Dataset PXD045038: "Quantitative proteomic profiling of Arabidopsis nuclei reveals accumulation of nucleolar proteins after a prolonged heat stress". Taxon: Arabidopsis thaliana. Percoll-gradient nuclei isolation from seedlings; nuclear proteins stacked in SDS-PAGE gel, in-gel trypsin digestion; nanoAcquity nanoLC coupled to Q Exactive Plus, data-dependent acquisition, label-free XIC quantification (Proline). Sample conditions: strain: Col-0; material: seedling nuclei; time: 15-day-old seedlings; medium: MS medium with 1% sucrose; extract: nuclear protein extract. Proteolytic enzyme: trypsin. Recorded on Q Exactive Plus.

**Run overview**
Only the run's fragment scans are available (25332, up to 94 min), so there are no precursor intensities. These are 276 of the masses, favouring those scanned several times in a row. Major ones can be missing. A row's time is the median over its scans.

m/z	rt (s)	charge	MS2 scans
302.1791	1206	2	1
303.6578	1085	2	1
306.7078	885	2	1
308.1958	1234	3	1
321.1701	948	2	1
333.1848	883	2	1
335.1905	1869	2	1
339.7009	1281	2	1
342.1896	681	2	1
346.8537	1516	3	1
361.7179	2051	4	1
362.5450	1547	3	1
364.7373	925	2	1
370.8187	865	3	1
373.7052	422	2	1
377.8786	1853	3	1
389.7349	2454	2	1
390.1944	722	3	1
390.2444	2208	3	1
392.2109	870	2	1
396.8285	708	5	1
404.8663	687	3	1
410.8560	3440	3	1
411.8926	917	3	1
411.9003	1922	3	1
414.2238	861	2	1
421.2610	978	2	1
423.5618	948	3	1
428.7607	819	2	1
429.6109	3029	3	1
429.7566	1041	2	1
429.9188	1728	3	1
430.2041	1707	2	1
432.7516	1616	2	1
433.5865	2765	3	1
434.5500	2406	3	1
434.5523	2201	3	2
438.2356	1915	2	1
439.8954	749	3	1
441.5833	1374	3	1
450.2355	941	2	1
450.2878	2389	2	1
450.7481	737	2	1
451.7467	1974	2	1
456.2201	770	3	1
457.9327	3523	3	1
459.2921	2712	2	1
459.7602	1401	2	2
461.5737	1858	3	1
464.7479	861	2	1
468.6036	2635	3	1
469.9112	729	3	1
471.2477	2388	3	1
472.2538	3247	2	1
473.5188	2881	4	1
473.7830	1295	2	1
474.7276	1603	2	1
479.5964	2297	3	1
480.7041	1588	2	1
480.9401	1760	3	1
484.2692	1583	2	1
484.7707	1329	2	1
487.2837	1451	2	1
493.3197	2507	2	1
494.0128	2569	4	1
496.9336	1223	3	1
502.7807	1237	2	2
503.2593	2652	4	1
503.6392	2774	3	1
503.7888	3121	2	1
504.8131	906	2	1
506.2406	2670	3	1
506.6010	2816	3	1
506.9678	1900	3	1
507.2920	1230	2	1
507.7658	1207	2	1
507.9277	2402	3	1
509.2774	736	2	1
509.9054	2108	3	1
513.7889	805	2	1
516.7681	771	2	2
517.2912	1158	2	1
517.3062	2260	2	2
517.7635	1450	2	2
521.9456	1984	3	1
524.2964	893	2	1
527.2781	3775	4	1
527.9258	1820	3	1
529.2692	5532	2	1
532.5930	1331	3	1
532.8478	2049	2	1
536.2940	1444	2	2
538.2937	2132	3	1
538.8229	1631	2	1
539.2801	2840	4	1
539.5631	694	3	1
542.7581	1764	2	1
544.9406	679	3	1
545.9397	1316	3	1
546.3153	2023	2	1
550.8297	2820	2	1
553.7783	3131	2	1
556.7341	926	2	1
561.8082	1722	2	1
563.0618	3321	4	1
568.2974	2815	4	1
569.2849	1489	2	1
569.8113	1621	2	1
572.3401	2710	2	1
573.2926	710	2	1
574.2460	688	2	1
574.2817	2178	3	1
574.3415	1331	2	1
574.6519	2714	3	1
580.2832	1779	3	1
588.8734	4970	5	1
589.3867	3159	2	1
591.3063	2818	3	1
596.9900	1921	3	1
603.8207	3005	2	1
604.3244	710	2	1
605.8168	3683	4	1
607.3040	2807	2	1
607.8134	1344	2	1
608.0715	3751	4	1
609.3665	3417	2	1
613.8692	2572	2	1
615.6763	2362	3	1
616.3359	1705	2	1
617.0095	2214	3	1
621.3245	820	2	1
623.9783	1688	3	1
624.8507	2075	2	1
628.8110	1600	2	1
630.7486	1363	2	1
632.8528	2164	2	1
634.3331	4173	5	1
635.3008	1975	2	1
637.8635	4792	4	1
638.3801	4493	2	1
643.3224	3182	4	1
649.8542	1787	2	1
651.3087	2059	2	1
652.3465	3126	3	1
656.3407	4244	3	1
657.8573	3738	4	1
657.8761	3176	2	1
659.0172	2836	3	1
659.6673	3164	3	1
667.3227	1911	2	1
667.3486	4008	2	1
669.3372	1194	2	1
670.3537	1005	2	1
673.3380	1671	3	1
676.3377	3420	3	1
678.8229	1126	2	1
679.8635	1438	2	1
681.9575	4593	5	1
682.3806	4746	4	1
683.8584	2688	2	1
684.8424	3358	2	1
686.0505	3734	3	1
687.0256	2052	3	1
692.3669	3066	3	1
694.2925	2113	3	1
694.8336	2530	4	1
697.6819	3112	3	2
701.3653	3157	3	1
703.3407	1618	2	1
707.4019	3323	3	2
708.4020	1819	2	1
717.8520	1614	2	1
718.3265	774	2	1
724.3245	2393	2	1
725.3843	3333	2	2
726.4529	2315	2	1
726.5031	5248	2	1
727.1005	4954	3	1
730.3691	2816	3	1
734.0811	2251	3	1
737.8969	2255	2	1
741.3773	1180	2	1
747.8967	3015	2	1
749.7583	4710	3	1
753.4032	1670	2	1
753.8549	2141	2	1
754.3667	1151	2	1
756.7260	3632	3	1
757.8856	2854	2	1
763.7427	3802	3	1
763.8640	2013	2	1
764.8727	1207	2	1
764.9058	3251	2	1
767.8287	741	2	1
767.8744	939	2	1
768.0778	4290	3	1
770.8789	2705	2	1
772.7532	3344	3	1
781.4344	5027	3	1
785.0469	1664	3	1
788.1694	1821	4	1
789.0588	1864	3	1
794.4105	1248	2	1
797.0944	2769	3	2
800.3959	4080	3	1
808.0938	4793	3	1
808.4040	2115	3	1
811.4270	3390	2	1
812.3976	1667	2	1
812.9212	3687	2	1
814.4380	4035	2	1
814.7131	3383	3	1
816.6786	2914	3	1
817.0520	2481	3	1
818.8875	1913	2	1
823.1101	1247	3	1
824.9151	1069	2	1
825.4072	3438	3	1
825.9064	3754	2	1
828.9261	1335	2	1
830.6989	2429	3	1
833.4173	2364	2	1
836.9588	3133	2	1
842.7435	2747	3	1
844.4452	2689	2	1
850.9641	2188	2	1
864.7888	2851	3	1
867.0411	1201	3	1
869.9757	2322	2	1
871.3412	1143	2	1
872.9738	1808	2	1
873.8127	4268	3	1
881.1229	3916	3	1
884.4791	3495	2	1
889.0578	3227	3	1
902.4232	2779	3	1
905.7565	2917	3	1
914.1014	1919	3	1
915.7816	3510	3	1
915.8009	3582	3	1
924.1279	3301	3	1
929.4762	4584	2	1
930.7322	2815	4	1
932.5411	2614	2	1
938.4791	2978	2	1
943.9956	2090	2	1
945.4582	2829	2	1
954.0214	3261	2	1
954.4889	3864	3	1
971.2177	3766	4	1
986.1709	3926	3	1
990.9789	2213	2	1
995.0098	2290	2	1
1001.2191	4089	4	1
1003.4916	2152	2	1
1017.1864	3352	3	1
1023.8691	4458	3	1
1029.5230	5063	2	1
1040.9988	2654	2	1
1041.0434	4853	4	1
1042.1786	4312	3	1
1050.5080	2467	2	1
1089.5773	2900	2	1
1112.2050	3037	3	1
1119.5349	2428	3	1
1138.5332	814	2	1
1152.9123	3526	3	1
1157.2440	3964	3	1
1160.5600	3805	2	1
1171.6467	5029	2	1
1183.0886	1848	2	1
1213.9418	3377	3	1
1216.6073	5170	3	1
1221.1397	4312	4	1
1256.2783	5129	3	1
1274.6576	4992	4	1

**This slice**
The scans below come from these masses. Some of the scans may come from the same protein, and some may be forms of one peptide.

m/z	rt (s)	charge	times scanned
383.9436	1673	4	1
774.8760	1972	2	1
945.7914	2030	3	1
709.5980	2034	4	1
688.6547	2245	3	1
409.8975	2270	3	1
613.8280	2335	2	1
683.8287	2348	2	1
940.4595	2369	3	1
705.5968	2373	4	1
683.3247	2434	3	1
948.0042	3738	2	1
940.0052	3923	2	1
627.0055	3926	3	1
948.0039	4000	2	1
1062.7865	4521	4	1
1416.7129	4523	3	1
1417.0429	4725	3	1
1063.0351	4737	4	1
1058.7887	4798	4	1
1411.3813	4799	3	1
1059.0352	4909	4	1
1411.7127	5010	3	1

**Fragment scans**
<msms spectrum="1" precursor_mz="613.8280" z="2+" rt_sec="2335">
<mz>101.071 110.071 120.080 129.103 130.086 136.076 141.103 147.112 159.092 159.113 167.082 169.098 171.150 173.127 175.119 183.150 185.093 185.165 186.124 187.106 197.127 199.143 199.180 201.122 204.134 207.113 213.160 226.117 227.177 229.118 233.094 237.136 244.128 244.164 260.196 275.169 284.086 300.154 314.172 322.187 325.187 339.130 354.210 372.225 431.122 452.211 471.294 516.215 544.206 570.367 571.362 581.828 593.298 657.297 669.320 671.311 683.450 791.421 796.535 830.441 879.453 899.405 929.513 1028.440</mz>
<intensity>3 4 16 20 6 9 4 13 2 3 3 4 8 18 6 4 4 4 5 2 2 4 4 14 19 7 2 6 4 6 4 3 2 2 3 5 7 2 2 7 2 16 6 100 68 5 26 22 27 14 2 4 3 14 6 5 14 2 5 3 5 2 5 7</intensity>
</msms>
Top candidate: (pyro)-QGDM(ox)LLVVPAGK - almost certain
Assignments: 101.07 is Imm-Q, 129.10 is y1-H2O, 130.09 is y1-NH3, 141.10 is PA-CO internal, 147.11 is y1, 169.10 is PA internal, 171.15 is VV-CO internal, 185.17 is LV-CO internal, 186.12 is y2-H2O, 187.11 is y2-NH3, 197.13 is VP internal, 199.14 is VV internal, 199.18 is LL-CO internal, 204.13 is y2, 213.16 is LV internal, 226.12 is PAG internal, 227.18 is LL internal, 275.17 is y3, 284.09 is b3, 325.19 is VPAG internal, 372.23 is y4, 431.12 is b4, 471.29 is y5, 516.22 is a5, 544.21 is b5, 570.37 is y6, 581.83 is prec-CH4SO²⁺, 593.30 is b6-CH4SO, 657.30 is b6, 683.45 is y7, 796.54 is y8

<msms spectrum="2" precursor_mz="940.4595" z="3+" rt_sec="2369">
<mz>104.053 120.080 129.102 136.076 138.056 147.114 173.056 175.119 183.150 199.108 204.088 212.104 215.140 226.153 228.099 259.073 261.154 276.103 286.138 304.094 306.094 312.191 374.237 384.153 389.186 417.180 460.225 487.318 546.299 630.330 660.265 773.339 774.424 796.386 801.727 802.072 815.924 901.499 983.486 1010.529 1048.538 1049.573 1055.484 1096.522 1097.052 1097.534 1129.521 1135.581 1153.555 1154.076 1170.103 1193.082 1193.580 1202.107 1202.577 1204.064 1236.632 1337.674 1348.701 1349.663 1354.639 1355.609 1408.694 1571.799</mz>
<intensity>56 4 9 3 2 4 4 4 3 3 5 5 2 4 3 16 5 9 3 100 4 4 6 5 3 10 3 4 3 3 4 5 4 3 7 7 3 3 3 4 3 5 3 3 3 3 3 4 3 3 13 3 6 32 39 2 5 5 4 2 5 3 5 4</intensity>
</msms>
Top candidate: DGMLPNGDFELGPKPSDM(ox)KGTEILNK - almost certain
Assignments: 104.05 is Imm-M, 120.08 is Imm-F, 129.10 is y1-H2O, 147.11 is y1, 173.06 is b2, 212.10 is PN internal, 226.15 is PK internal, 261.15 is y2, 276.10 is a3, 304.09 is b3, 374.24 is y3, 384.15 is PNGD internal, 389.19 is a4, 417.18 is b4, 487.32 is y4, 660.27 is PNGDFE internal, 774.42 is y7, 815.92 is y15²⁺, 1010.53 is y18²⁺, 1049.57 is y9, 1153.56 is y21²⁺, 1193.08 is y22-H2O²⁺, 1193.58 is y22-NH3²⁺, 1202.11 is y22²⁺, 1348.70 is y12

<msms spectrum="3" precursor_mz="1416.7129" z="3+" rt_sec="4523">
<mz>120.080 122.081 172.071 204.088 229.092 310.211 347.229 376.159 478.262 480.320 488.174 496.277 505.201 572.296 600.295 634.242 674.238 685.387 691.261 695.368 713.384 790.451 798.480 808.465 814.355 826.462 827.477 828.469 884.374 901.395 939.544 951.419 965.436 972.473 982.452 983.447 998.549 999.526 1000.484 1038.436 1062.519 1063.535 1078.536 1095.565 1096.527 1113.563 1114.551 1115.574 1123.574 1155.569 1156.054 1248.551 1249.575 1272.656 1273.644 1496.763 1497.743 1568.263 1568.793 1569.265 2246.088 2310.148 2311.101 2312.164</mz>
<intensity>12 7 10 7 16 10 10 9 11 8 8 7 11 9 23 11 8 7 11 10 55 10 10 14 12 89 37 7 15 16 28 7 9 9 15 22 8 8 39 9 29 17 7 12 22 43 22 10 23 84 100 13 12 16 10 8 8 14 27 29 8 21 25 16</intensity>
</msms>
Top candidate: NGGFEEGPLVLPGSTTGVLIPPFIEDDHSPLPGWM(ox)VESLK - highly likely
Assignments: 120.08 is Imm-F, 172.07 is b2, 229.09 is b3, 310.21 is PLV internal, 347.23 is y3, 376.16 is b4, 488.17 is b5-NH3, 505.20 is b5, 634.24 is b6, 674.24 is b7-NH3, 691.26 is b7, 884.37 is b9-NH3, 901.40 is b9, 972.47 is a10, 982.45 is b10-H2O, 983.45 is b10-NH3, 1000.48 is b10, 1062.52 is y9, 1095.57 is b11-H2O, 1096.53 is b11-NH3, 1113.56 is b11, 1155.57 is y20²⁺, 1272.66 is y11, 1496.76 is y13, 1568.26 is y29²⁺, 2246.09 is y20-CH4SO, 2310.15 is y20

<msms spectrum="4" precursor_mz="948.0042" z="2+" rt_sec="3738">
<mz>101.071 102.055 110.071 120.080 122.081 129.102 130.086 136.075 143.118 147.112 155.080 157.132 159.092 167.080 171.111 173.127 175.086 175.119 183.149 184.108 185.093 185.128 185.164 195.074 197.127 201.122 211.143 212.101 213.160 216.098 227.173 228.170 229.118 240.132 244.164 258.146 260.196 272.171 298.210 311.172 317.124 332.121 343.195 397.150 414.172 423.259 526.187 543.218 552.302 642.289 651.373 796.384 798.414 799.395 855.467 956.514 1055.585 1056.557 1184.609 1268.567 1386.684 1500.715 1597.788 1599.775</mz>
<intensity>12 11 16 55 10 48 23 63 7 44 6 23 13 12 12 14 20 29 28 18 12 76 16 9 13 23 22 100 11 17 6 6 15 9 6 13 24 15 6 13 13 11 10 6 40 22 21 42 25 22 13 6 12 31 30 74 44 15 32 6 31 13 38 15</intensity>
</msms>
Top candidate: LAIPNW(ox)EVTGFVEYIK - highly likely
Assignments: 102.06 is Imm-E, 120.08 is Imm-F, 129.10 is y1-H2O, 130.09 is y1-NH3, 136.08 is Imm-Y, 147.11 is y1, 157.13 is a2, 159.09 is Imm-W, 173.13 is VT-CO internal, 183.15 is IP-CO internal, 184.11 is PN-CO internal, 185.13 is b2, 201.12 is VT internal, 211.14 is IP internal, 212.10 is PN internal, 229.12 is EV internal, 240.13 is VTG-H2O internal, 258.15 is VTG internal, 260.20 is y2, 298.21 is b3, 317.12 is NW(ox) internal, 332.12 is W(ox)E internal, 423.26 is y3, 543.22 is PNW(ox)E internal, 552.30 is y4, 642.29 is PNW(ox)EV internal, 651.37 is y5, 799.40 is y13²⁺, 855.47 is y7, 956.51 is y8, 1055.59 is y9, 1184.61 is y10, 1386.68 is y11, 1500.72 is y12, 1597.79 is y13

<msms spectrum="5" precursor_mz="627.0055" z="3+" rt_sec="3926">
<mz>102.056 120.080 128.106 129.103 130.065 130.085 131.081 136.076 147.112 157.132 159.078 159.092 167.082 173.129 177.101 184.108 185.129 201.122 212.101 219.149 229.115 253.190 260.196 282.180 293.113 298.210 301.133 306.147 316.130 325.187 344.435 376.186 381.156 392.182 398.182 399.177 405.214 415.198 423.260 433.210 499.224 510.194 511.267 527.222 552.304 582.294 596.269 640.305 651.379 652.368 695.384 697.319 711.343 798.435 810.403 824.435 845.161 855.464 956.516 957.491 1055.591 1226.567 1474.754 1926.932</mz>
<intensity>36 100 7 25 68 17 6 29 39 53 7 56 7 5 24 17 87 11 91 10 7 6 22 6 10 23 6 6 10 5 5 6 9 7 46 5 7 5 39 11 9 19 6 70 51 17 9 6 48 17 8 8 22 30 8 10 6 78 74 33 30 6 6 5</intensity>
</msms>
Against scan 4, the neutral mass is about 16.00 Da lighter. Recurring here: scan 4's y1, y2, y3, y4, y5, y7, y8 and y9.
Top candidate: LAIPNWEVTGFVEYIK - almost certain
Assignments: 102.06 is Imm-E, 120.08 is Imm-F, 129.10 is y1-H2O, 130.09 is y1-NH3, 131.08 is TG-CO internal, 136.08 is Imm-Y, 147.11 is y1, 157.13 is a2, 159.08 is TG internal, 159.09 is Imm-W, 173.13 is VT-CO internal, 184.11 is PN-CO internal, 185.13 is b2, 201.12 is VT internal, 212.10 is PN internal, 260.20 is y2, 282.18 is AIP internal, 293.11 is EY internal, 298.21 is b3, 306.15 is TGF internal, 316.13 is WE internal, 325.19 is IPN internal, 376.19 is FVE internal, 392.18 is VEY internal, 398.18 is PNW internal, 405.21 is VTGF internal, 415.20 is WEV internal, 423.26 is y3, 433.21 is GFVE internal, 511.27 is IPNW internal, 527.22 is PNWE internal, 552.30 is y4, 651.38 is y5, 695.38 is b6, 798.44 is y6, 824.44 is b7, 855.46 is y7, 956.52 is y8, 1055.59 is y9

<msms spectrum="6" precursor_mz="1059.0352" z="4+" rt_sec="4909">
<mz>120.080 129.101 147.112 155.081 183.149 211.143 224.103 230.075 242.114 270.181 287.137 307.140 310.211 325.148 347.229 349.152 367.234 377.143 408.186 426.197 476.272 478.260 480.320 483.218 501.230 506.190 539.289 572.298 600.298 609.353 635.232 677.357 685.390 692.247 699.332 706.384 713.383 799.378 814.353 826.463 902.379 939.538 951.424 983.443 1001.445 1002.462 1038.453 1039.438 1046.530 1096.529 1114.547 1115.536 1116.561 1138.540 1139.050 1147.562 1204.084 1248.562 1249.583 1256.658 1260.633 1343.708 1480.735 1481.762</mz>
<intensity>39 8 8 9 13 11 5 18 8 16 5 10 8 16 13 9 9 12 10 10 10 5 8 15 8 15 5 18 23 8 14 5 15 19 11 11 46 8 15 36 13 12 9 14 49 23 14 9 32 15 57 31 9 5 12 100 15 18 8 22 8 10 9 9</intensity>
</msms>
Top candidate: N(deam)GGFEEGPLVLPGSTTGVLIPPFIEDDHSPLPGWMVESLK - highly likely
Assignments: 120.08 is Imm-F, 129.10 is y1-H2O, 147.11 is y1, 155.08 is GP internal, 183.15 is PL-CO internal, 211.14 is PL internal, 224.10 is PGS-H2O internal, 230.08 is b3, 242.11 is PGS internal, 270.18 is GVL internal, 310.21 is PLV internal, 347.23 is y3, 367.23 is GPLV internal, 377.14 is b4, 476.27 is y4, 501.23 is PGSTTG internal, 506.19 is b5, 635.23 is b6, 692.25 is b7, 699.33 is PPFIED internal, 706.38 is y6, 902.38 is b9, 983.44 is b10-H2O, 1001.45 is b10, 1046.53 is y9, 1096.53 is b11-H2O, 1114.55 is b11, 1138.54 is y20-H2O²⁺, 1139.05 is y20-NH3²⁺, 1147.56 is y20²⁺, 1204.08 is y21²⁺, 1256.66 is y11, 1260.63 is y22²⁺, 1343.71 is y12, 1480.74 is y13

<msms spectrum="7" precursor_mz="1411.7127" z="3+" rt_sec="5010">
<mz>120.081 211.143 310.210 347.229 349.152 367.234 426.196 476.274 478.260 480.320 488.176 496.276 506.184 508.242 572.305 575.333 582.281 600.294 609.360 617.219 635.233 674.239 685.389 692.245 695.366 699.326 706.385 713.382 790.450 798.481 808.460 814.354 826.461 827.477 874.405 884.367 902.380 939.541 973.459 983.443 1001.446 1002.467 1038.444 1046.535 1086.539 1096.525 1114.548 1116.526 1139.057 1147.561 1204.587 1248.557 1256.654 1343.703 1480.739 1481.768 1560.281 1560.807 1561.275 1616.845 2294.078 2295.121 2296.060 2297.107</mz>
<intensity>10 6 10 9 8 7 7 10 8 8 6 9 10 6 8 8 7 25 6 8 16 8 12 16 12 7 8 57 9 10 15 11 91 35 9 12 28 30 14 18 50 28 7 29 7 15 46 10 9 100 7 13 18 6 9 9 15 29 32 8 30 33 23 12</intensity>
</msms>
The same neutral mass as scan 6, in a different charge state, but 2 min later. The peaks in common include scan 6's y3, y4, y6, y9, y11, y12, y13 and y20²⁺.
Top candidate: N(deam)GGFEEGPLVLPGSTTGVLIPPFIEDDHSPLPGWMVESLK - highly likely
Assignments: 120.08 is Imm-F, 211.14 is PL internal, 310.21 is PLV internal, 347.23 is y3, 367.23 is GPLV internal, 476.27 is y4, 488.18 is b5-H2O, 506.18 is b5, 575.33 is y5, 617.22 is b6-H2O, 635.23 is b6, 674.24 is b7-H2O, 692.25 is b7, 706.39 is y6, 884.37 is b9-H2O, 902.38 is b9, 973.46 is a10, 983.44 is b10-H2O, 1001.45 is b10, 1046.54 is y9, 1086.54 is a11, 1096.53 is b11-H2O, 1114.55 is b11, 1139.06 is y20-NH3²⁺, 1147.56 is y20²⁺, 1256.65 is y11, 1343.70 is y12, 1480.74 is y13, 1560.28 is y29²⁺, 1616.85 is y30²⁺, 2294.08 is y20

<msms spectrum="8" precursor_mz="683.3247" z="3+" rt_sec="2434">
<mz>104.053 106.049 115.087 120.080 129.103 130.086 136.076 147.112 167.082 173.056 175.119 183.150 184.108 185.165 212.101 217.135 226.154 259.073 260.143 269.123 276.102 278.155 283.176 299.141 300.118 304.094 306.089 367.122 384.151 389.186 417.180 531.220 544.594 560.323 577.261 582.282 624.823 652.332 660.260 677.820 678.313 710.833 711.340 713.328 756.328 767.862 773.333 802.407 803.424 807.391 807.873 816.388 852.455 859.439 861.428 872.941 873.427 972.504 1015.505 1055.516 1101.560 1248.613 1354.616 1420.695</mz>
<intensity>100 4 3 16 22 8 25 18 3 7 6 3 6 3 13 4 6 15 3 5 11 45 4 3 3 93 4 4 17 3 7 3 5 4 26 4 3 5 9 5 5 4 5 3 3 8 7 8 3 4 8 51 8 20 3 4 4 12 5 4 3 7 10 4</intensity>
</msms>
Against scan 2, this peptide measures about 771.40 Da lighter. Shared peaks include that scan's b2, b3, b4 and y1. Shifted by that mass, divided by the ion's charge: that scan's y18²⁺ to 624.82 (y11²⁺ here), y21²⁺ to 767.86 (y14²⁺ here), y22²⁺ to 816.39 (y15²⁺ here).
Top candidate: DGMLPNGDFELGPKPSDMK - almost certain
Assignments: 104.05 is Imm-M, 120.08 is Imm-F, 129.10 is y1-H2O, 130.09 is y1-NH3, 147.11 is y1, 173.06 is b2, 184.11 is PN-CO internal, 212.10 is PN internal, 226.15 is PK internal, 260.14 is y2-H2O, 269.12 is PNG internal, 276.10 is a3, 278.16 is y2, 283.18 is GPK internal, 300.12 is PSD internal, 304.09 is b3, 384.15 is PNGD internal, 389.19 is a4, 417.18 is b4, 531.22 is PNGDF internal, 577.26 is y5, 624.82 is y11²⁺, 660.26 is PNGDFE internal, 710.83 is y13²⁺, 711.34 is y13²⁺+i, 767.86 is y14²⁺, 802.41 is y7, 807.39 is y15-H2O²⁺, 807.87 is y15-NH3²⁺, 816.39 is y15²⁺, 859.44 is y8, 872.94 is y16²⁺, 972.50 is y9, 1101.56 is y10, 1248.61 is y11, 1420.70 is y13

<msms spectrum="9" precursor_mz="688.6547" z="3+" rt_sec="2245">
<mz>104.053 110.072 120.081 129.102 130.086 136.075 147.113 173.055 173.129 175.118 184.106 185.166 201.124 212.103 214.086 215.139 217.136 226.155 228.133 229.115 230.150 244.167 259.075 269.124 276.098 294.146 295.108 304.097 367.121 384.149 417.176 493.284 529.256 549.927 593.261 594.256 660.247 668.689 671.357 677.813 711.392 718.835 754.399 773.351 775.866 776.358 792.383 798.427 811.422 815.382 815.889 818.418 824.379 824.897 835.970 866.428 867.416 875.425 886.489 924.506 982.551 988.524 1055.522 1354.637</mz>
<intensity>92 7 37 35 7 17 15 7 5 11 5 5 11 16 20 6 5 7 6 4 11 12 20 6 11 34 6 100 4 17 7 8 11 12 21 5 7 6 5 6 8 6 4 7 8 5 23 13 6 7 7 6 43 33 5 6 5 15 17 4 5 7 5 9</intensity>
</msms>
Compared with scan 8, the neutral mass is about 15.99 Da heavier. Recurring here: scan 8's b2, b3, b4 and y1. Shifted by that mass, divided by the ion's charge: that scan's y2 to 294.15, y5 to 593.26, y8 to 875.43, y13²⁺ to 718.84, y14²⁺ to 775.87.
Top candidate: DGMLPNGDFELGPKPSDM(ox)K - almost certain
Assignments: 104.05 is Imm-M, 120.08 is Imm-F, 129.10 is y1-H2O, 130.09 is y1-NH3, 147.11 is y1, 173.06 is b2, 184.11 is PN-CO internal, 212.10 is PN internal, 226.16 is PK internal, 230.15 is y2-CH4SO, 269.12 is PNG internal, 276.10 is a3, 294.15 is y2, 304.10 is b3, 384.15 is PNGD internal, 417.18 is b4, 593.26 is y5, 718.84 is y13²⁺, 775.87 is y14²⁺, 776.36 is b15-NH3²⁺, 792.38 is y15-CH4SO²⁺, 815.38 is y15-H2O²⁺, 815.89 is y15-NH3²⁺, 818.42 is y7, 824.38 is y15²⁺, 875.43 is y8, 988.52 is y9

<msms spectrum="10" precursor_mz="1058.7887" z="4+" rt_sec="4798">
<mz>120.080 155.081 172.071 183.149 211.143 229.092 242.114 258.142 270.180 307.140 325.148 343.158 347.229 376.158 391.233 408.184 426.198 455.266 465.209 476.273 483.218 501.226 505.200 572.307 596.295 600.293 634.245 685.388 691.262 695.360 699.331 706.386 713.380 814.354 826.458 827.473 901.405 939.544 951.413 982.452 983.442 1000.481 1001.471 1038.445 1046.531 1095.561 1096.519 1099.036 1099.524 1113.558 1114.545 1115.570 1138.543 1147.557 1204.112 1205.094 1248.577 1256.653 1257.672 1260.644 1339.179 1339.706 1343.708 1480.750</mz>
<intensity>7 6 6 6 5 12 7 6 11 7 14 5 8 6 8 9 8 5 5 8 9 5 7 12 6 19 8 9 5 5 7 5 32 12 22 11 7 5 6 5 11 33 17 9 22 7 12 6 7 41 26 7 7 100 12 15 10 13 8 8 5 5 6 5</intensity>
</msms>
Against scan 6, the neutral mass is about 0.99 Da lighter. Recurring here: scan 6's y4, y6, y9, y11, y12, y13, y20²⁺ and y22²⁺. Shifted by that mass: scan 6's b3 to 229.09, b4 to 376.16, b5 to 505.20, b6 to 634.25, b7 to 691.26.
Top candidate: NGGFEEGPLVLPGSTTGVLIPPFIEDDHSPLPGWMVESLK - almost certain
Assignments: 120.08 is Imm-F, 155.08 is GP internal, 172.07 is b2, 183.15 is PL-CO internal, 211.14 is PL internal, 229.09 is b3, 242.11 is PGS internal, 270.18 is GVL internal, 343.16 is PGST internal, 347.23 is y3, 376.16 is b4, 455.27 is IPPF internal, 476.27 is y4, 501.23 is PGSTTG internal, 505.20 is b5, 634.25 is b6, 691.26 is b7, 699.33 is PPFIED internal, 706.39 is y6, 901.41 is b9, 982.45 is b10-H2O, 983.44 is b10-NH3, 1000.48 is b10, 1046.53 is y9, 1095.56 is b11-H2O, 1096.52 is b11-NH3, 1099.04 is y19²⁺, 1113.56 is b11, 1138.54 is y20-H2O²⁺, 1147.56 is y20²⁺, 1204.11 is y21²⁺, 1256.65 is y11, 1260.64 is y22²⁺, 1343.71 is y12, 1480.75 is y13

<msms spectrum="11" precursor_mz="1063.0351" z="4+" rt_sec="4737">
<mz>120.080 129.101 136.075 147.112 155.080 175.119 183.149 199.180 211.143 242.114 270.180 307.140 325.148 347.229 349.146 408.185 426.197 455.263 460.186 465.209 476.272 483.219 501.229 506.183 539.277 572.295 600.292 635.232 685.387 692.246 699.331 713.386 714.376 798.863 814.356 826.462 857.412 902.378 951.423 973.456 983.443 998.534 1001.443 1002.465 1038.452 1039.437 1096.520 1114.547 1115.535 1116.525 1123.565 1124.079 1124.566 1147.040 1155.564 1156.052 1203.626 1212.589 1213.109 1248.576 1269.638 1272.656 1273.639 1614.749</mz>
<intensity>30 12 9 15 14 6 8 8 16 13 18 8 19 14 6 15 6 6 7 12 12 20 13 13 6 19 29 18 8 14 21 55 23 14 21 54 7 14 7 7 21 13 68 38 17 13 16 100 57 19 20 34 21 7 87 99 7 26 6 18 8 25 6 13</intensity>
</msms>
Top candidate: N(deam)GGFEEGPLVLPGSTTGVLIPPFIEDDHSPLPGWM(ox)VESLK - about even / N(deam)GGFEEGPLVLPGSTTGVLIPPFIEDDHSPLP(ox)GWMVESLK - less likely / N(deam)GGFEEGPLVLPGSTTGVLIPPFIEDDHSPLPGW(ox)MVESLK - less likely
Assignments (first sequence): 120.08 is Imm-F, 129.10 is y1-H2O, 147.11 is y1, 242.11 is PGS internal, 270.18 is GVL internal, 347.23 is y3, 455.26 is IPPF internal, 476.27 is y4, 501.23 is PGSTTG internal, 506.18 is b5, 635.23 is b6, 692.25 is b7, 699.33 is PPFIED internal, 902.38 is b9, 973.46 is a10, 983.44 is b10-H2O, 1001.44 is b10, 1096.52 is b11-H2O, 1114.55 is b11, 1147.04 is y20-NH3²⁺, 1155.56 is y20²⁺, 1272.66 is y11, 1614.75 is b17

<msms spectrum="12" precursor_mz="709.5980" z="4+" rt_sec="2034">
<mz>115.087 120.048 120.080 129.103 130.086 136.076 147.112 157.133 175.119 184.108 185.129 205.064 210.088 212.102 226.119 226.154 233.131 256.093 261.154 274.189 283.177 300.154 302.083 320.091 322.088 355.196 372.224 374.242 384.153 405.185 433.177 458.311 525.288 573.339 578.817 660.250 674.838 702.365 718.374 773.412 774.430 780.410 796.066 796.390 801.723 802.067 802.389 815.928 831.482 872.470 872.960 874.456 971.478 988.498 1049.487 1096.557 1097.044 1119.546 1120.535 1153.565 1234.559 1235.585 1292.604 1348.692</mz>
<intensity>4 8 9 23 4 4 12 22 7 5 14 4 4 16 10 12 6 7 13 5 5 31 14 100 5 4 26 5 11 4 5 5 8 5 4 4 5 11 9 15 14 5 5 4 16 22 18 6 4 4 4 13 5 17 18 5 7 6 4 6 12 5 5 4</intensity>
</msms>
Compared with scan 2, the neutral mass is about 16.01 Da heavier. Shared peaks include scan 2's y1, y2, y3, y7, y12, y15²⁺ and y21²⁺. Moved by the same mass: that scan's b3 to 320.09, b4 to 433.18.
Top candidate: DGM(ox)LPNGDFELGPKPSDM(ox)KGTEILNK - highly likely
Assignments: 120.08 is Imm-F, 129.10 is y1-H2O, 130.09 is y1-NH3, 147.11 is y1, 256.09 is b3-CH4SO, 261.15 is y2, 283.18 is GPK internal, 300.15 is ELG internal, 302.08 is b3-H2O, 320.09 is b3, 374.24 is y3, 384.15 is PNGD internal, 433.18 is b4, 525.29 is y9²⁺, 674.84 is y12²⁺, 774.43 is y7, 801.72 is y22³⁺, 815.93 is y15²⁺, 872.47 is y16²⁺, 1096.56 is y20²⁺, 1153.57 is y21²⁺, 1348.69 is y12

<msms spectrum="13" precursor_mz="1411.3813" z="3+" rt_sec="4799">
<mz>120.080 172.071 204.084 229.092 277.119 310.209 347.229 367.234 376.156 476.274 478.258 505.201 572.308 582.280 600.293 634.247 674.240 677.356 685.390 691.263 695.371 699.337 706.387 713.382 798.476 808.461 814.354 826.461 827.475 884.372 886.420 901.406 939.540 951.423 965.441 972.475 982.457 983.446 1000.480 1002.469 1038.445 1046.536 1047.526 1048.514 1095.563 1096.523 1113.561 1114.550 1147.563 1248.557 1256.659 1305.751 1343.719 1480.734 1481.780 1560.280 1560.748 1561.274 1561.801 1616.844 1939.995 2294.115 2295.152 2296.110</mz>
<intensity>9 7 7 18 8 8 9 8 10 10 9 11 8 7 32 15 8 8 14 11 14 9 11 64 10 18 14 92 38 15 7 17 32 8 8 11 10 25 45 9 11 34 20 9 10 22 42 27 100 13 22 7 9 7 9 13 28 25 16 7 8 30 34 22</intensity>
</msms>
The same neutral mass as scan 10, in a different charge state and at about the same time. The peaks in common include that scan's y3, y4, y6, y9, y11, y12, y13 and y20²⁺.
Top candidate: NGGFEEGPLVLPGSTTGVLIPPFIEDDHSPLPGWMVESLK - highly likely
Assignments: 120.08 is Imm-F, 172.07 is b2, 229.09 is b3, 277.12 is FE internal, 347.23 is y3, 367.23 is GPLV internal, 376.16 is b4, 476.27 is y4, 505.20 is b5, 634.25 is b6, 674.24 is b7-NH3, 691.26 is b7, 699.34 is PPFIED internal, 706.39 is y6, 884.37 is b9-NH3, 901.41 is b9, 972.48 is a10, 982.46 is b10-H2O, 983.45 is b10-NH3, 1000.48 is b10, 1046.54 is y9, 1095.56 is b11-H2O, 1096.52 is b11-NH3, 1113.56 is b11, 1147.56 is y20²⁺, 1256.66 is y11, 1343.72 is y12, 1480.73 is y13, 1560.28 is y29²⁺, 1616.84 is y30²⁺, 2294.12 is y20

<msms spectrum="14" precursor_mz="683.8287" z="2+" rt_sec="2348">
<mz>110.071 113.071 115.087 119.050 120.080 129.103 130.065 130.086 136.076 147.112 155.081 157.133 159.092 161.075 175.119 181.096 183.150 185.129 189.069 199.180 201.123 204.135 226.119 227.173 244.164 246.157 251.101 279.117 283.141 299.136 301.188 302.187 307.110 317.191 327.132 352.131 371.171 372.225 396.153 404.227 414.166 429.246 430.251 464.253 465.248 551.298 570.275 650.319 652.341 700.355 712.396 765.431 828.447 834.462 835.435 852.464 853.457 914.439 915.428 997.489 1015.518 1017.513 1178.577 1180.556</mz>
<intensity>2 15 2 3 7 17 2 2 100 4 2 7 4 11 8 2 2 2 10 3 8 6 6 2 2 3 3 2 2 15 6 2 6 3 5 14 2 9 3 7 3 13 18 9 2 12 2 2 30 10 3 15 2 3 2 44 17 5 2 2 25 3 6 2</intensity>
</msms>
Top candidate: GMYYSLTFSAAR - almost certain
Assignments: 120.08 is Imm-F, 136.08 is Imm-Y, 161.08 is a2, 175.12 is y1, 189.07 is b2, 201.12 is SL internal, 246.16 is y2, 251.10 is YS internal, 317.19 is y3, 327.13 is YY internal, 352.13 is b3, 396.15 is YYS-H2O internal, 404.23 is y4, 414.17 is YYS internal, 551.30 is y5, 652.34 is y6, 765.43 is y7, 834.46 is y8-H2O, 835.44 is y8-NH3, 852.46 is y8, 1015.52 is y9, 1178.58 is y10

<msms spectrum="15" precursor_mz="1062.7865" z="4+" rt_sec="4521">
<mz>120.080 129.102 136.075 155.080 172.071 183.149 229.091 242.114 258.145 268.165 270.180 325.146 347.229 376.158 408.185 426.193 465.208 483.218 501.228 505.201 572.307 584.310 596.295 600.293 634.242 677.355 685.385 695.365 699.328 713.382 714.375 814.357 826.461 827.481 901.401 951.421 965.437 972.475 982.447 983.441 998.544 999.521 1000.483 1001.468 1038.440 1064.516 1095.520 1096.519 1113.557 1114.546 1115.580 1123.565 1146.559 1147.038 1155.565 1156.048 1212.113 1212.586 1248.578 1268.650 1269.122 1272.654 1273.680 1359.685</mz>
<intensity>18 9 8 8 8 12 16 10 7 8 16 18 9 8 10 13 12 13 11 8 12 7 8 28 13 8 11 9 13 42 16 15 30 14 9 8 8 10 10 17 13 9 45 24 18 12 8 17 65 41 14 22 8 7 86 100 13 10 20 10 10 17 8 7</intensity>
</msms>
Same neutral mass as scan 3, at another charge and at about the same time. Recurring here: that scan's b5, b6, b9, b10, b11, y3, y11 and y20²⁺.
Top candidate: NGGFEEGPLVLPGSTTGVLIPPFIEDDHSPLPGWM(ox)VESLK - highly likely
Assignments: 120.08 is Imm-F, 129.10 is y1-H2O, 172.07 is b2, 229.09 is b3, 242.11 is PGS internal, 258.15 is TGV internal, 268.17 is GPL internal, 270.18 is GVL internal, 347.23 is y3, 376.16 is b4, 501.23 is PGSTTG internal, 505.20 is b5, 634.24 is b6, 699.33 is PPFIED internal, 901.40 is b9, 972.48 is a10, 982.45 is b10-H2O, 983.44 is b10-NH3, 1000.48 is b10, 1095.52 is b11-H2O, 1096.52 is b11-NH3, 1113.56 is b11, 1146.56 is y20-H2O²⁺, 1147.04 is y20-NH3²⁺, 1155.57 is y20²⁺, 1212.11 is y21²⁺, 1268.65 is y22²⁺, 1272.65 is y11, 1359.69 is y12

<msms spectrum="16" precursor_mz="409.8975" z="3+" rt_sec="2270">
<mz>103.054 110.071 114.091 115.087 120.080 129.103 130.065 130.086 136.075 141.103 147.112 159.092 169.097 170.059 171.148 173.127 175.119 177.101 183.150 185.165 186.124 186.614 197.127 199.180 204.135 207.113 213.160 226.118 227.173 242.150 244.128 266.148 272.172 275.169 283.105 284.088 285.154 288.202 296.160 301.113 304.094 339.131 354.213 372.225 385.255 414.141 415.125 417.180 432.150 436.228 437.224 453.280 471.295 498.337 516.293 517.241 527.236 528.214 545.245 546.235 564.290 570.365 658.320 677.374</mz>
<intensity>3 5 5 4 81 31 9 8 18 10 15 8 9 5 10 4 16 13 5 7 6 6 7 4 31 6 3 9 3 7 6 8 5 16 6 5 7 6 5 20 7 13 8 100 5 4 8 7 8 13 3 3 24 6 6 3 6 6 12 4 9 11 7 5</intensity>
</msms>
Relative to scan 1, this peptide measures about 1.03 Da heavier. Recurring here: that scan's y1, y2, y3, y4, y5 and y6. Shifted by that mass: that scan's b4 to 432.15, b5 to 545.25, b6 to 658.32.
Top candidate: QGDMLLVVPAGK - almost certain
Assignments: 129.10 is y1-H2O, 130.09 is y1-NH3, 141.10 is PA-CO internal, 147.11 is y1, 169.10 is PA internal, 185.17 is LV-CO internal, 186.12 is y2-H2O, 186.61 is y4²⁺, 197.13 is VP internal, 199.18 is LL-CO internal, 204.14 is y2, 213.16 is LV internal, 226.12 is PAG internal, 227.17 is LL internal, 275.17 is y3, 283.11 is b3-H2O, 284.09 is b3-NH3, 301.11 is b3, 304.09 is GDM internal, 354.21 is y4-H2O, 372.23 is y4, 414.14 is b4-H2O, 415.13 is b4-NH3, 417.18 is GDML internal, 432.15 is b4, 471.30 is y5, 517.24 is a5, 527.24 is b5-H2O, 528.21 is b5-NH3, 545.25 is b5, 570.37 is y6, 658.32 is b6

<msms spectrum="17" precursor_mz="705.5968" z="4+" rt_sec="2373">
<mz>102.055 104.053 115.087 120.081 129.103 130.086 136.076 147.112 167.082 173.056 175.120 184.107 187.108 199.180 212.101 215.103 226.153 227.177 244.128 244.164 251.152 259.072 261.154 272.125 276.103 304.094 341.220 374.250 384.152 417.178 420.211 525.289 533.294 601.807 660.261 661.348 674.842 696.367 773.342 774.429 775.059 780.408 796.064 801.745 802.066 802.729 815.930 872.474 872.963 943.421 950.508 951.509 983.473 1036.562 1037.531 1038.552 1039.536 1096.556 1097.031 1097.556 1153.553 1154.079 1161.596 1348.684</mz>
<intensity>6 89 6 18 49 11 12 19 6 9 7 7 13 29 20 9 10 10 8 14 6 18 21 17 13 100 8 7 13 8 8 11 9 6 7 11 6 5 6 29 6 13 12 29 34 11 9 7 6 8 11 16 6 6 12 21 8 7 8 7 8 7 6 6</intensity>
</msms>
Same neutral mass as scan 2, in a different charge state and at about the same time. Shared peaks include that scan's b3, b4, y1, y2, y7, y12, y15²⁺ and y21²⁺.
Top candidate: DGMLPNGDFELGPKPSDM(ox)KGTEILNK - almost certain
Assignments: 102.06 is Imm-E, 104.05 is Imm-M, 120.08 is Imm-F, 129.10 is y1-H2O, 130.09 is y1-NH3, 147.11 is y1, 173.06 is b2, 184.11 is PN-CO internal, 199.18 is IL-CO internal, 212.10 is PN internal, 226.15 is PK internal, 227.18 is IL internal, 244.13 is y2-NH3, 244.16 is y4²⁺, 261.15 is y2, 276.10 is a3, 304.09 is b3, 341.22 is ILN internal, 384.15 is PNGD internal, 417.18 is b4, 525.29 is y9²⁺, 660.26 is PNGDFE internal, 674.84 is y12²⁺, 774.43 is y7, 801.75 is y22³⁺, 815.93 is y15²⁺, 872.47 is y16²⁺, 1096.56 is y20²⁺, 1153.55 is y21²⁺, 1348.68 is y12

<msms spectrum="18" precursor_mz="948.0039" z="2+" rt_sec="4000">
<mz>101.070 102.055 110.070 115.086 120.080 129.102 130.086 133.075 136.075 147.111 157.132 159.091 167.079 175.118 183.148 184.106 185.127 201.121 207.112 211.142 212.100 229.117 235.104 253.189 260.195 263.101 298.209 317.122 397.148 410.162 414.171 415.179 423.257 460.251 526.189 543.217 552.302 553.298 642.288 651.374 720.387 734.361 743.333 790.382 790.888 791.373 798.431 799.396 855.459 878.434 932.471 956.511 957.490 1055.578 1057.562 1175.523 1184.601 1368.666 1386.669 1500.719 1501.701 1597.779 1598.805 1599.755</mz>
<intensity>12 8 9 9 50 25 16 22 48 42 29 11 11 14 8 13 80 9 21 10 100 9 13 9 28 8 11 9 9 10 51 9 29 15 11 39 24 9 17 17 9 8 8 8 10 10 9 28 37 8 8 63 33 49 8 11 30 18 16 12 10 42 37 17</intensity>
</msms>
The same precursor as scan 4, but 4 min later. Recurring here: scan 4's y7, y8, y9, y10, y11, y12, y13 and y13²⁺.
Top candidate: LAIPNW(ox)EVTGFVEYIK - highly likely
Assignments: 102.06 is Imm-E, 120.08 is Imm-F, 129.10 is y1-H2O, 130.09 is y1-NH3, 136.08 is Imm-Y, 147.11 is y1, 157.13 is a2, 159.09 is Imm-W, 183.15 is IP-CO internal, 184.11 is PN-CO internal, 185.13 is b2, 201.12 is VT internal, 211.14 is IP internal, 212.10 is PN internal, 229.12 is EV internal, 260.20 is y2, 298.21 is b3, 317.12 is NW(ox) internal, 423.26 is y3, 543.22 is PNW(ox)E internal, 552.30 is y4, 642.29 is PNW(ox)EV internal, 651.37 is y5, 743.33 is PNW(ox)EVT internal, 790.38 is y13-H2O²⁺, 790.89 is y13-NH3²⁺, 798.43 is y6, 799.40 is y13²⁺, 855.46 is y7, 956.51 is y8, 1055.58 is y9, 1184.60 is y10, 1368.67 is y11-H2O, 1386.67 is y11, 1500.72 is y12, 1597.78 is y13

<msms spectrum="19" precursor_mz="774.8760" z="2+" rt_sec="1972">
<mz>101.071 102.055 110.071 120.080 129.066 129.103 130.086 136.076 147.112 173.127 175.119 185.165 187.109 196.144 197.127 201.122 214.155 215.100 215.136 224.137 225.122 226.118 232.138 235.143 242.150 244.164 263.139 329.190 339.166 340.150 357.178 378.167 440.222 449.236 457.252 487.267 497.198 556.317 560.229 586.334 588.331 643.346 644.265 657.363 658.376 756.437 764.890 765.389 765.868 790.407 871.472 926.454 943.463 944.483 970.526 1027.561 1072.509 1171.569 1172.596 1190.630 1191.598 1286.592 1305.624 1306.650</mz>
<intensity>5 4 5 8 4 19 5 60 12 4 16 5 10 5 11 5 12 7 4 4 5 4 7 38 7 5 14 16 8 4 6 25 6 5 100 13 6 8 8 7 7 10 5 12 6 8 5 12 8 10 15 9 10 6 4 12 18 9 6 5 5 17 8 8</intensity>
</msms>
Top candidate: YVDVEH(ox)FSVPQGR - highly likely
Assignments: 101.07 is Imm-Q, 102.06 is Imm-E, 110.07 is Imm-H, 120.08 is Imm-F, 136.08 is Imm-Y, 175.12 is y1, 197.13 is VP internal, 215.10 is VD internal, 226.12 is PQ internal, 232.14 is y2, 235.14 is a2, 263.14 is b2, 378.17 is b3, 440.22 is y4-NH3, 457.25 is y4, 497.20 is DVEH(ox) internal, 556.32 is y5, 643.35 is y6, 765.87 is prec-H2O²⁺, 790.41 is y7, 926.45 is y8-NH3, 943.46 is y8, 1072.51 is y9, 1171.57 is y10, 1286.59 is y11

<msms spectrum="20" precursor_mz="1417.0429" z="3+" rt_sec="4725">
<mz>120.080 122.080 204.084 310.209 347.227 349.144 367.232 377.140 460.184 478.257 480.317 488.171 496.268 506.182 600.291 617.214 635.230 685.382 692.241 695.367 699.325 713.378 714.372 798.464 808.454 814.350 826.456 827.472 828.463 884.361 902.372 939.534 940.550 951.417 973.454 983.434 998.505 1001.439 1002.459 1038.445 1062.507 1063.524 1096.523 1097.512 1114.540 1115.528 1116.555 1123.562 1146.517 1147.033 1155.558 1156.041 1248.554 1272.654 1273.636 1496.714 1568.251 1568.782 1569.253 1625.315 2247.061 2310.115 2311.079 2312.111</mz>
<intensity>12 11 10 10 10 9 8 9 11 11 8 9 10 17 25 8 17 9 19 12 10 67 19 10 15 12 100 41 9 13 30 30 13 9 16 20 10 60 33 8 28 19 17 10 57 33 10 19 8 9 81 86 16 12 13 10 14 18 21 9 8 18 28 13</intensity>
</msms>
Top candidate: N(deam)GGFEEGPLVLPGSTTGVLIPPFIEDDHSPLPGWM(ox)VESLK - about even / N(deam)GGFEEGPLVLPGSTTGVLIPPFIEDDHSPLP(ox)GWMVESLK - less likely / N(deam)GGFEEGPLVLPGSTTGVLIPPFIEDDHSPLPGW(ox)MVESLK - less likely
Assignments (first sequence): 120.08 is Imm-F, 310.21 is PLV internal, 347.23 is y3, 367.23 is GPLV internal, 377.14 is b4, 488.17 is b5-H2O, 506.18 is b5, 617.21 is b6-H2O, 635.23 is b6, 692.24 is b7, 699.33 is PPFIED internal, 884.36 is b9-H2O, 902.37 is b9, 973.45 is a10, 983.43 is b10-H2O, 1001.44 is b10, 1062.51 is y9, 1096.52 is b11-H2O, 1097.51 is b11-NH3, 1114.54 is b11, 1147.03 is y20-NH3²⁺, 1155.56 is y20²⁺, 1272.65 is y11, 1496.71 is y13, 1568.25 is y29²⁺, 2310.12 is y20

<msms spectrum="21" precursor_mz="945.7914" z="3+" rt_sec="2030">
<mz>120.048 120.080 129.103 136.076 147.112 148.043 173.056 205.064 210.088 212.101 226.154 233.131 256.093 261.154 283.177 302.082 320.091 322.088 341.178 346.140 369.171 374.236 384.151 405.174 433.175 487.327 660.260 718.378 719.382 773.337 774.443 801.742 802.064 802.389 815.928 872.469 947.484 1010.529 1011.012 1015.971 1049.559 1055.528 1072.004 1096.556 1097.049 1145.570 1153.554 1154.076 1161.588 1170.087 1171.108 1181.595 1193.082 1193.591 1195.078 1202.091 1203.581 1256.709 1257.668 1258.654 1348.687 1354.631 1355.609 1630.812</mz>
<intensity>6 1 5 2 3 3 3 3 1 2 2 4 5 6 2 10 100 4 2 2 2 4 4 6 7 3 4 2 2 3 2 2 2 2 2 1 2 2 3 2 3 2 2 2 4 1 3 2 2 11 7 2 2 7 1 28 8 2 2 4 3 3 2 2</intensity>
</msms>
The same neutral mass as scan 12, at another charge and at about the same time. Shared peaks include that scan's y2, y3, y7, y12, y15²⁺, y16²⁺, y20²⁺ and y21²⁺.
Top candidate: DGM(ox)LPNGDFELGPKPSDM(ox)KGTEILNK - almost certain
Assignments: 120.08 is Imm-F, 129.10 is y1-H2O, 147.11 is y1, 173.06 is b2, 205.06 is GM(ox) internal, 212.10 is PN internal, 226.15 is PK internal, 256.09 is b3-CH4SO, 261.15 is y2, 283.18 is GPK internal, 302.08 is b3-H2O, 320.09 is b3, 374.24 is y3, 384.15 is PNGD internal, 433.18 is b4, 487.33 is y4, 660.26 is PNGDFE internal, 774.44 is y7, 815.93 is y15²⁺, 872.47 is y16²⁺, 1010.53 is y18²⁺, 1049.56 is y9, 1096.56 is y20²⁺, 1097.05 is y20²⁺+i, 1153.55 is y21²⁺, 1193.08 is y22-H2O²⁺, 1193.59 is y22-NH3²⁺, 1202.09 is y22²⁺, 1258.65 is y23²⁺, 1348.69 is y12

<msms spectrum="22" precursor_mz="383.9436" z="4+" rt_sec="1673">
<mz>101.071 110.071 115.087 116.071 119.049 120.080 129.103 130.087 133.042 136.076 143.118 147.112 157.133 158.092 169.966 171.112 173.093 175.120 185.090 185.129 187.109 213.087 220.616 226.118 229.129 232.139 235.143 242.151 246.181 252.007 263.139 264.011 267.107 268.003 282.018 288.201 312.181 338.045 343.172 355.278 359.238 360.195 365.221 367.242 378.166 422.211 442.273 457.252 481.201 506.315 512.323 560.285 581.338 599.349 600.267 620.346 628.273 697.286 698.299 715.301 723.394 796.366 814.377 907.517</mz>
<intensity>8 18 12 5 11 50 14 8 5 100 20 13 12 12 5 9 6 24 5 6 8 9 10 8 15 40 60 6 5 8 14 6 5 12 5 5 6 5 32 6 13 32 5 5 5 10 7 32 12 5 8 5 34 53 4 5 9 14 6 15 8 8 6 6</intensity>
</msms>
Relative to scan 19, this peptide measures about 15.99 Da lighter. Shared peaks include scan 19's b2, b3, y1, y2 and y4.
Top candidate: YVDVEHFSVPQGR - almost certain
Assignments: 101.07 is Imm-Q, 110.07 is Imm-H, 120.08 is Imm-F, 136.08 is Imm-Y, 158.09 is y1-NH3, 175.12 is y1, 187.11 is SV internal, 220.62 is y4-NH3²⁺, 226.12 is PQ internal, 229.13 is y4²⁺, 232.14 is y2, 235.14 is a2, 263.14 is b2, 267.11 is EH internal, 343.17 is y3-NH3, 360.20 is y3, 378.17 is b3, 457.25 is y4, 481.20 is DVEH internal

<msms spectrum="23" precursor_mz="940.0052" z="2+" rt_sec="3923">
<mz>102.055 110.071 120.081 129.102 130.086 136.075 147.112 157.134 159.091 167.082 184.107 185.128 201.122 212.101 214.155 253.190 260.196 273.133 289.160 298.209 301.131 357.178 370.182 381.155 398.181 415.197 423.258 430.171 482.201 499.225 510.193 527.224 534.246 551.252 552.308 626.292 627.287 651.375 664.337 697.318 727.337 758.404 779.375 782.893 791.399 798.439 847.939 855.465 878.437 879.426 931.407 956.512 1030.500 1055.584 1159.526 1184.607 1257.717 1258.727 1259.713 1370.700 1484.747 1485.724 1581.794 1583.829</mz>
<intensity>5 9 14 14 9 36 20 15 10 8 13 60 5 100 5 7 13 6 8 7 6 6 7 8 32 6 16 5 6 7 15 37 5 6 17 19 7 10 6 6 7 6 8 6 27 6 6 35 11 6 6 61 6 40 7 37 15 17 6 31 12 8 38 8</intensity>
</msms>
The same neutral mass as scan 5, in a different charge state and at about the same time. Recurring here: that scan's y2, y3, y4, y5, y6, y7, y8 and y9.
Top candidate: LAIPNWEVTGFVEYIK - almost certain
Assignments: 102.06 is Imm-E, 120.08 is Imm-F, 129.10 is y1-H2O, 130.09 is y1-NH3, 136.08 is Imm-Y, 147.11 is y1, 157.13 is a2, 159.09 is Imm-W, 184.11 is PN-CO internal, 185.13 is b2, 201.12 is VT internal, 212.10 is PN internal, 260.20 is y2, 273.13 is NW-CO internal, 298.21 is b3, 301.13 is NW internal, 398.18 is PNW internal, 415.20 is WEV internal, 423.26 is y3, 430.17 is NWE internal, 527.22 is PNWE internal, 552.31 is y4, 626.29 is PNWEV internal, 651.38 is y5, 727.34 is PNWEVT internal, 782.89 is y13-NH3²⁺, 791.40 is y13²⁺, 798.44 is y6, 847.94 is y14²⁺, 855.47 is y7, 956.51 is y8, 1055.58 is y9, 1184.61 is y10, 1370.70 is y11, 1484.75 is y12, 1581.79 is y13

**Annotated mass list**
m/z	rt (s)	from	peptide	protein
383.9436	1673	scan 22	YVDVEHFSVPQGR	DGR2 (or a close relative)
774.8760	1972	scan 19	YVDVEH(ox)FSVPQGR	DGR2 (or a close relative)
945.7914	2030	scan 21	DGM(ox)LPNGDFELGPKPSDM(ox)KGTEILNK	DGR2
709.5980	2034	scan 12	DGM(ox)LPNGDFELGPKPSDM(ox)KGTEILNK	DGR2
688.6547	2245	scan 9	DGMLPNGDFELGPKPSDM(ox)K	DGR2 (or a close relative)
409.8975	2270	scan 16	QGDMLLVVPAGK	DGR2 (or a close relative)
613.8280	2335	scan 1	(pyro)-QGDM(ox)LLVVPAGK	DGR2 (or a close relative)
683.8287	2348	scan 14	GMYYSLTFSAAR	DGR2 (or a close relative)
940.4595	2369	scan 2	DGMLPNGDFELGPKPSDM(ox)KGTEILNK	DGR2
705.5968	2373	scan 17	DGMLPNGDFELGPKPSDM(ox)KGTEILNK	DGR2
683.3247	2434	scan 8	DGMLPNGDFELGPKPSDMK	DGR2 (or a close relative)
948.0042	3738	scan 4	LAIPNW(ox)EVTGFVEYIK	DGR2
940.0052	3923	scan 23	LAIPNWEVTGFVEYIK	DGR2
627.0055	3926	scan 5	LAIPNWEVTGFVEYIK	DGR2
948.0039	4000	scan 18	LAIPNW(ox)EVTGFVEYIK	DGR2
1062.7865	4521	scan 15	NGGFEEGPLVLPGSTTGVLIPPFIEDDHSPLPGWM(ox)VESLK	DGR2
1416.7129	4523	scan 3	NGGFEEGPLVLPGSTTGVLIPPFIEDDHSPLPGWM(ox)VESLK	DGR2
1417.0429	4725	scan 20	N(deam)GGFEEGPLVLPGSTTGVLIPPFIEDDHSPLPGWM(ox)VESLK (site uncertain)	DGR2
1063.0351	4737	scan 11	N(deam)GGFEEGPLVLPGSTTGVLIPPFIEDDHSPLPGWM(ox)VESLK (site uncertain)	DGR2
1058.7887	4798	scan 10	NGGFEEGPLVLPGSTTGVLIPPFIEDDHSPLPGWMVESLK	DGR2
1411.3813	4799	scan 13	NGGFEEGPLVLPGSTTGVLIPPFIEDDHSPLPGWMVESLK	DGR2
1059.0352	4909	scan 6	N(deam)GGFEEGPLVLPGSTTGVLIPPFIEDDHSPLPGWMVESLK	DGR2
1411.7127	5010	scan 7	N(deam)GGFEEGPLVLPGSTTGVLIPPFIEDDHSPLPGWMVESLK	DGR2

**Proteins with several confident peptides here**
- Scans 1, 2, 3, 4, 5, 6, 7, 8, 9, 10, 11, 12, 13, 14, 15, 16, 17, 18, 19, 20, 21, 22 and 23: 7 peptides of Protein DUF642 L-GALACTONO-1,4-LACTONE-RESPONSIVE GENE 2 (DGR2, Q94F20). These scans cover residues 28-69, 74-85, 105-116, 200-239 and 243-255 of its 369 residues. 4 of the peptides could also come from a close relative.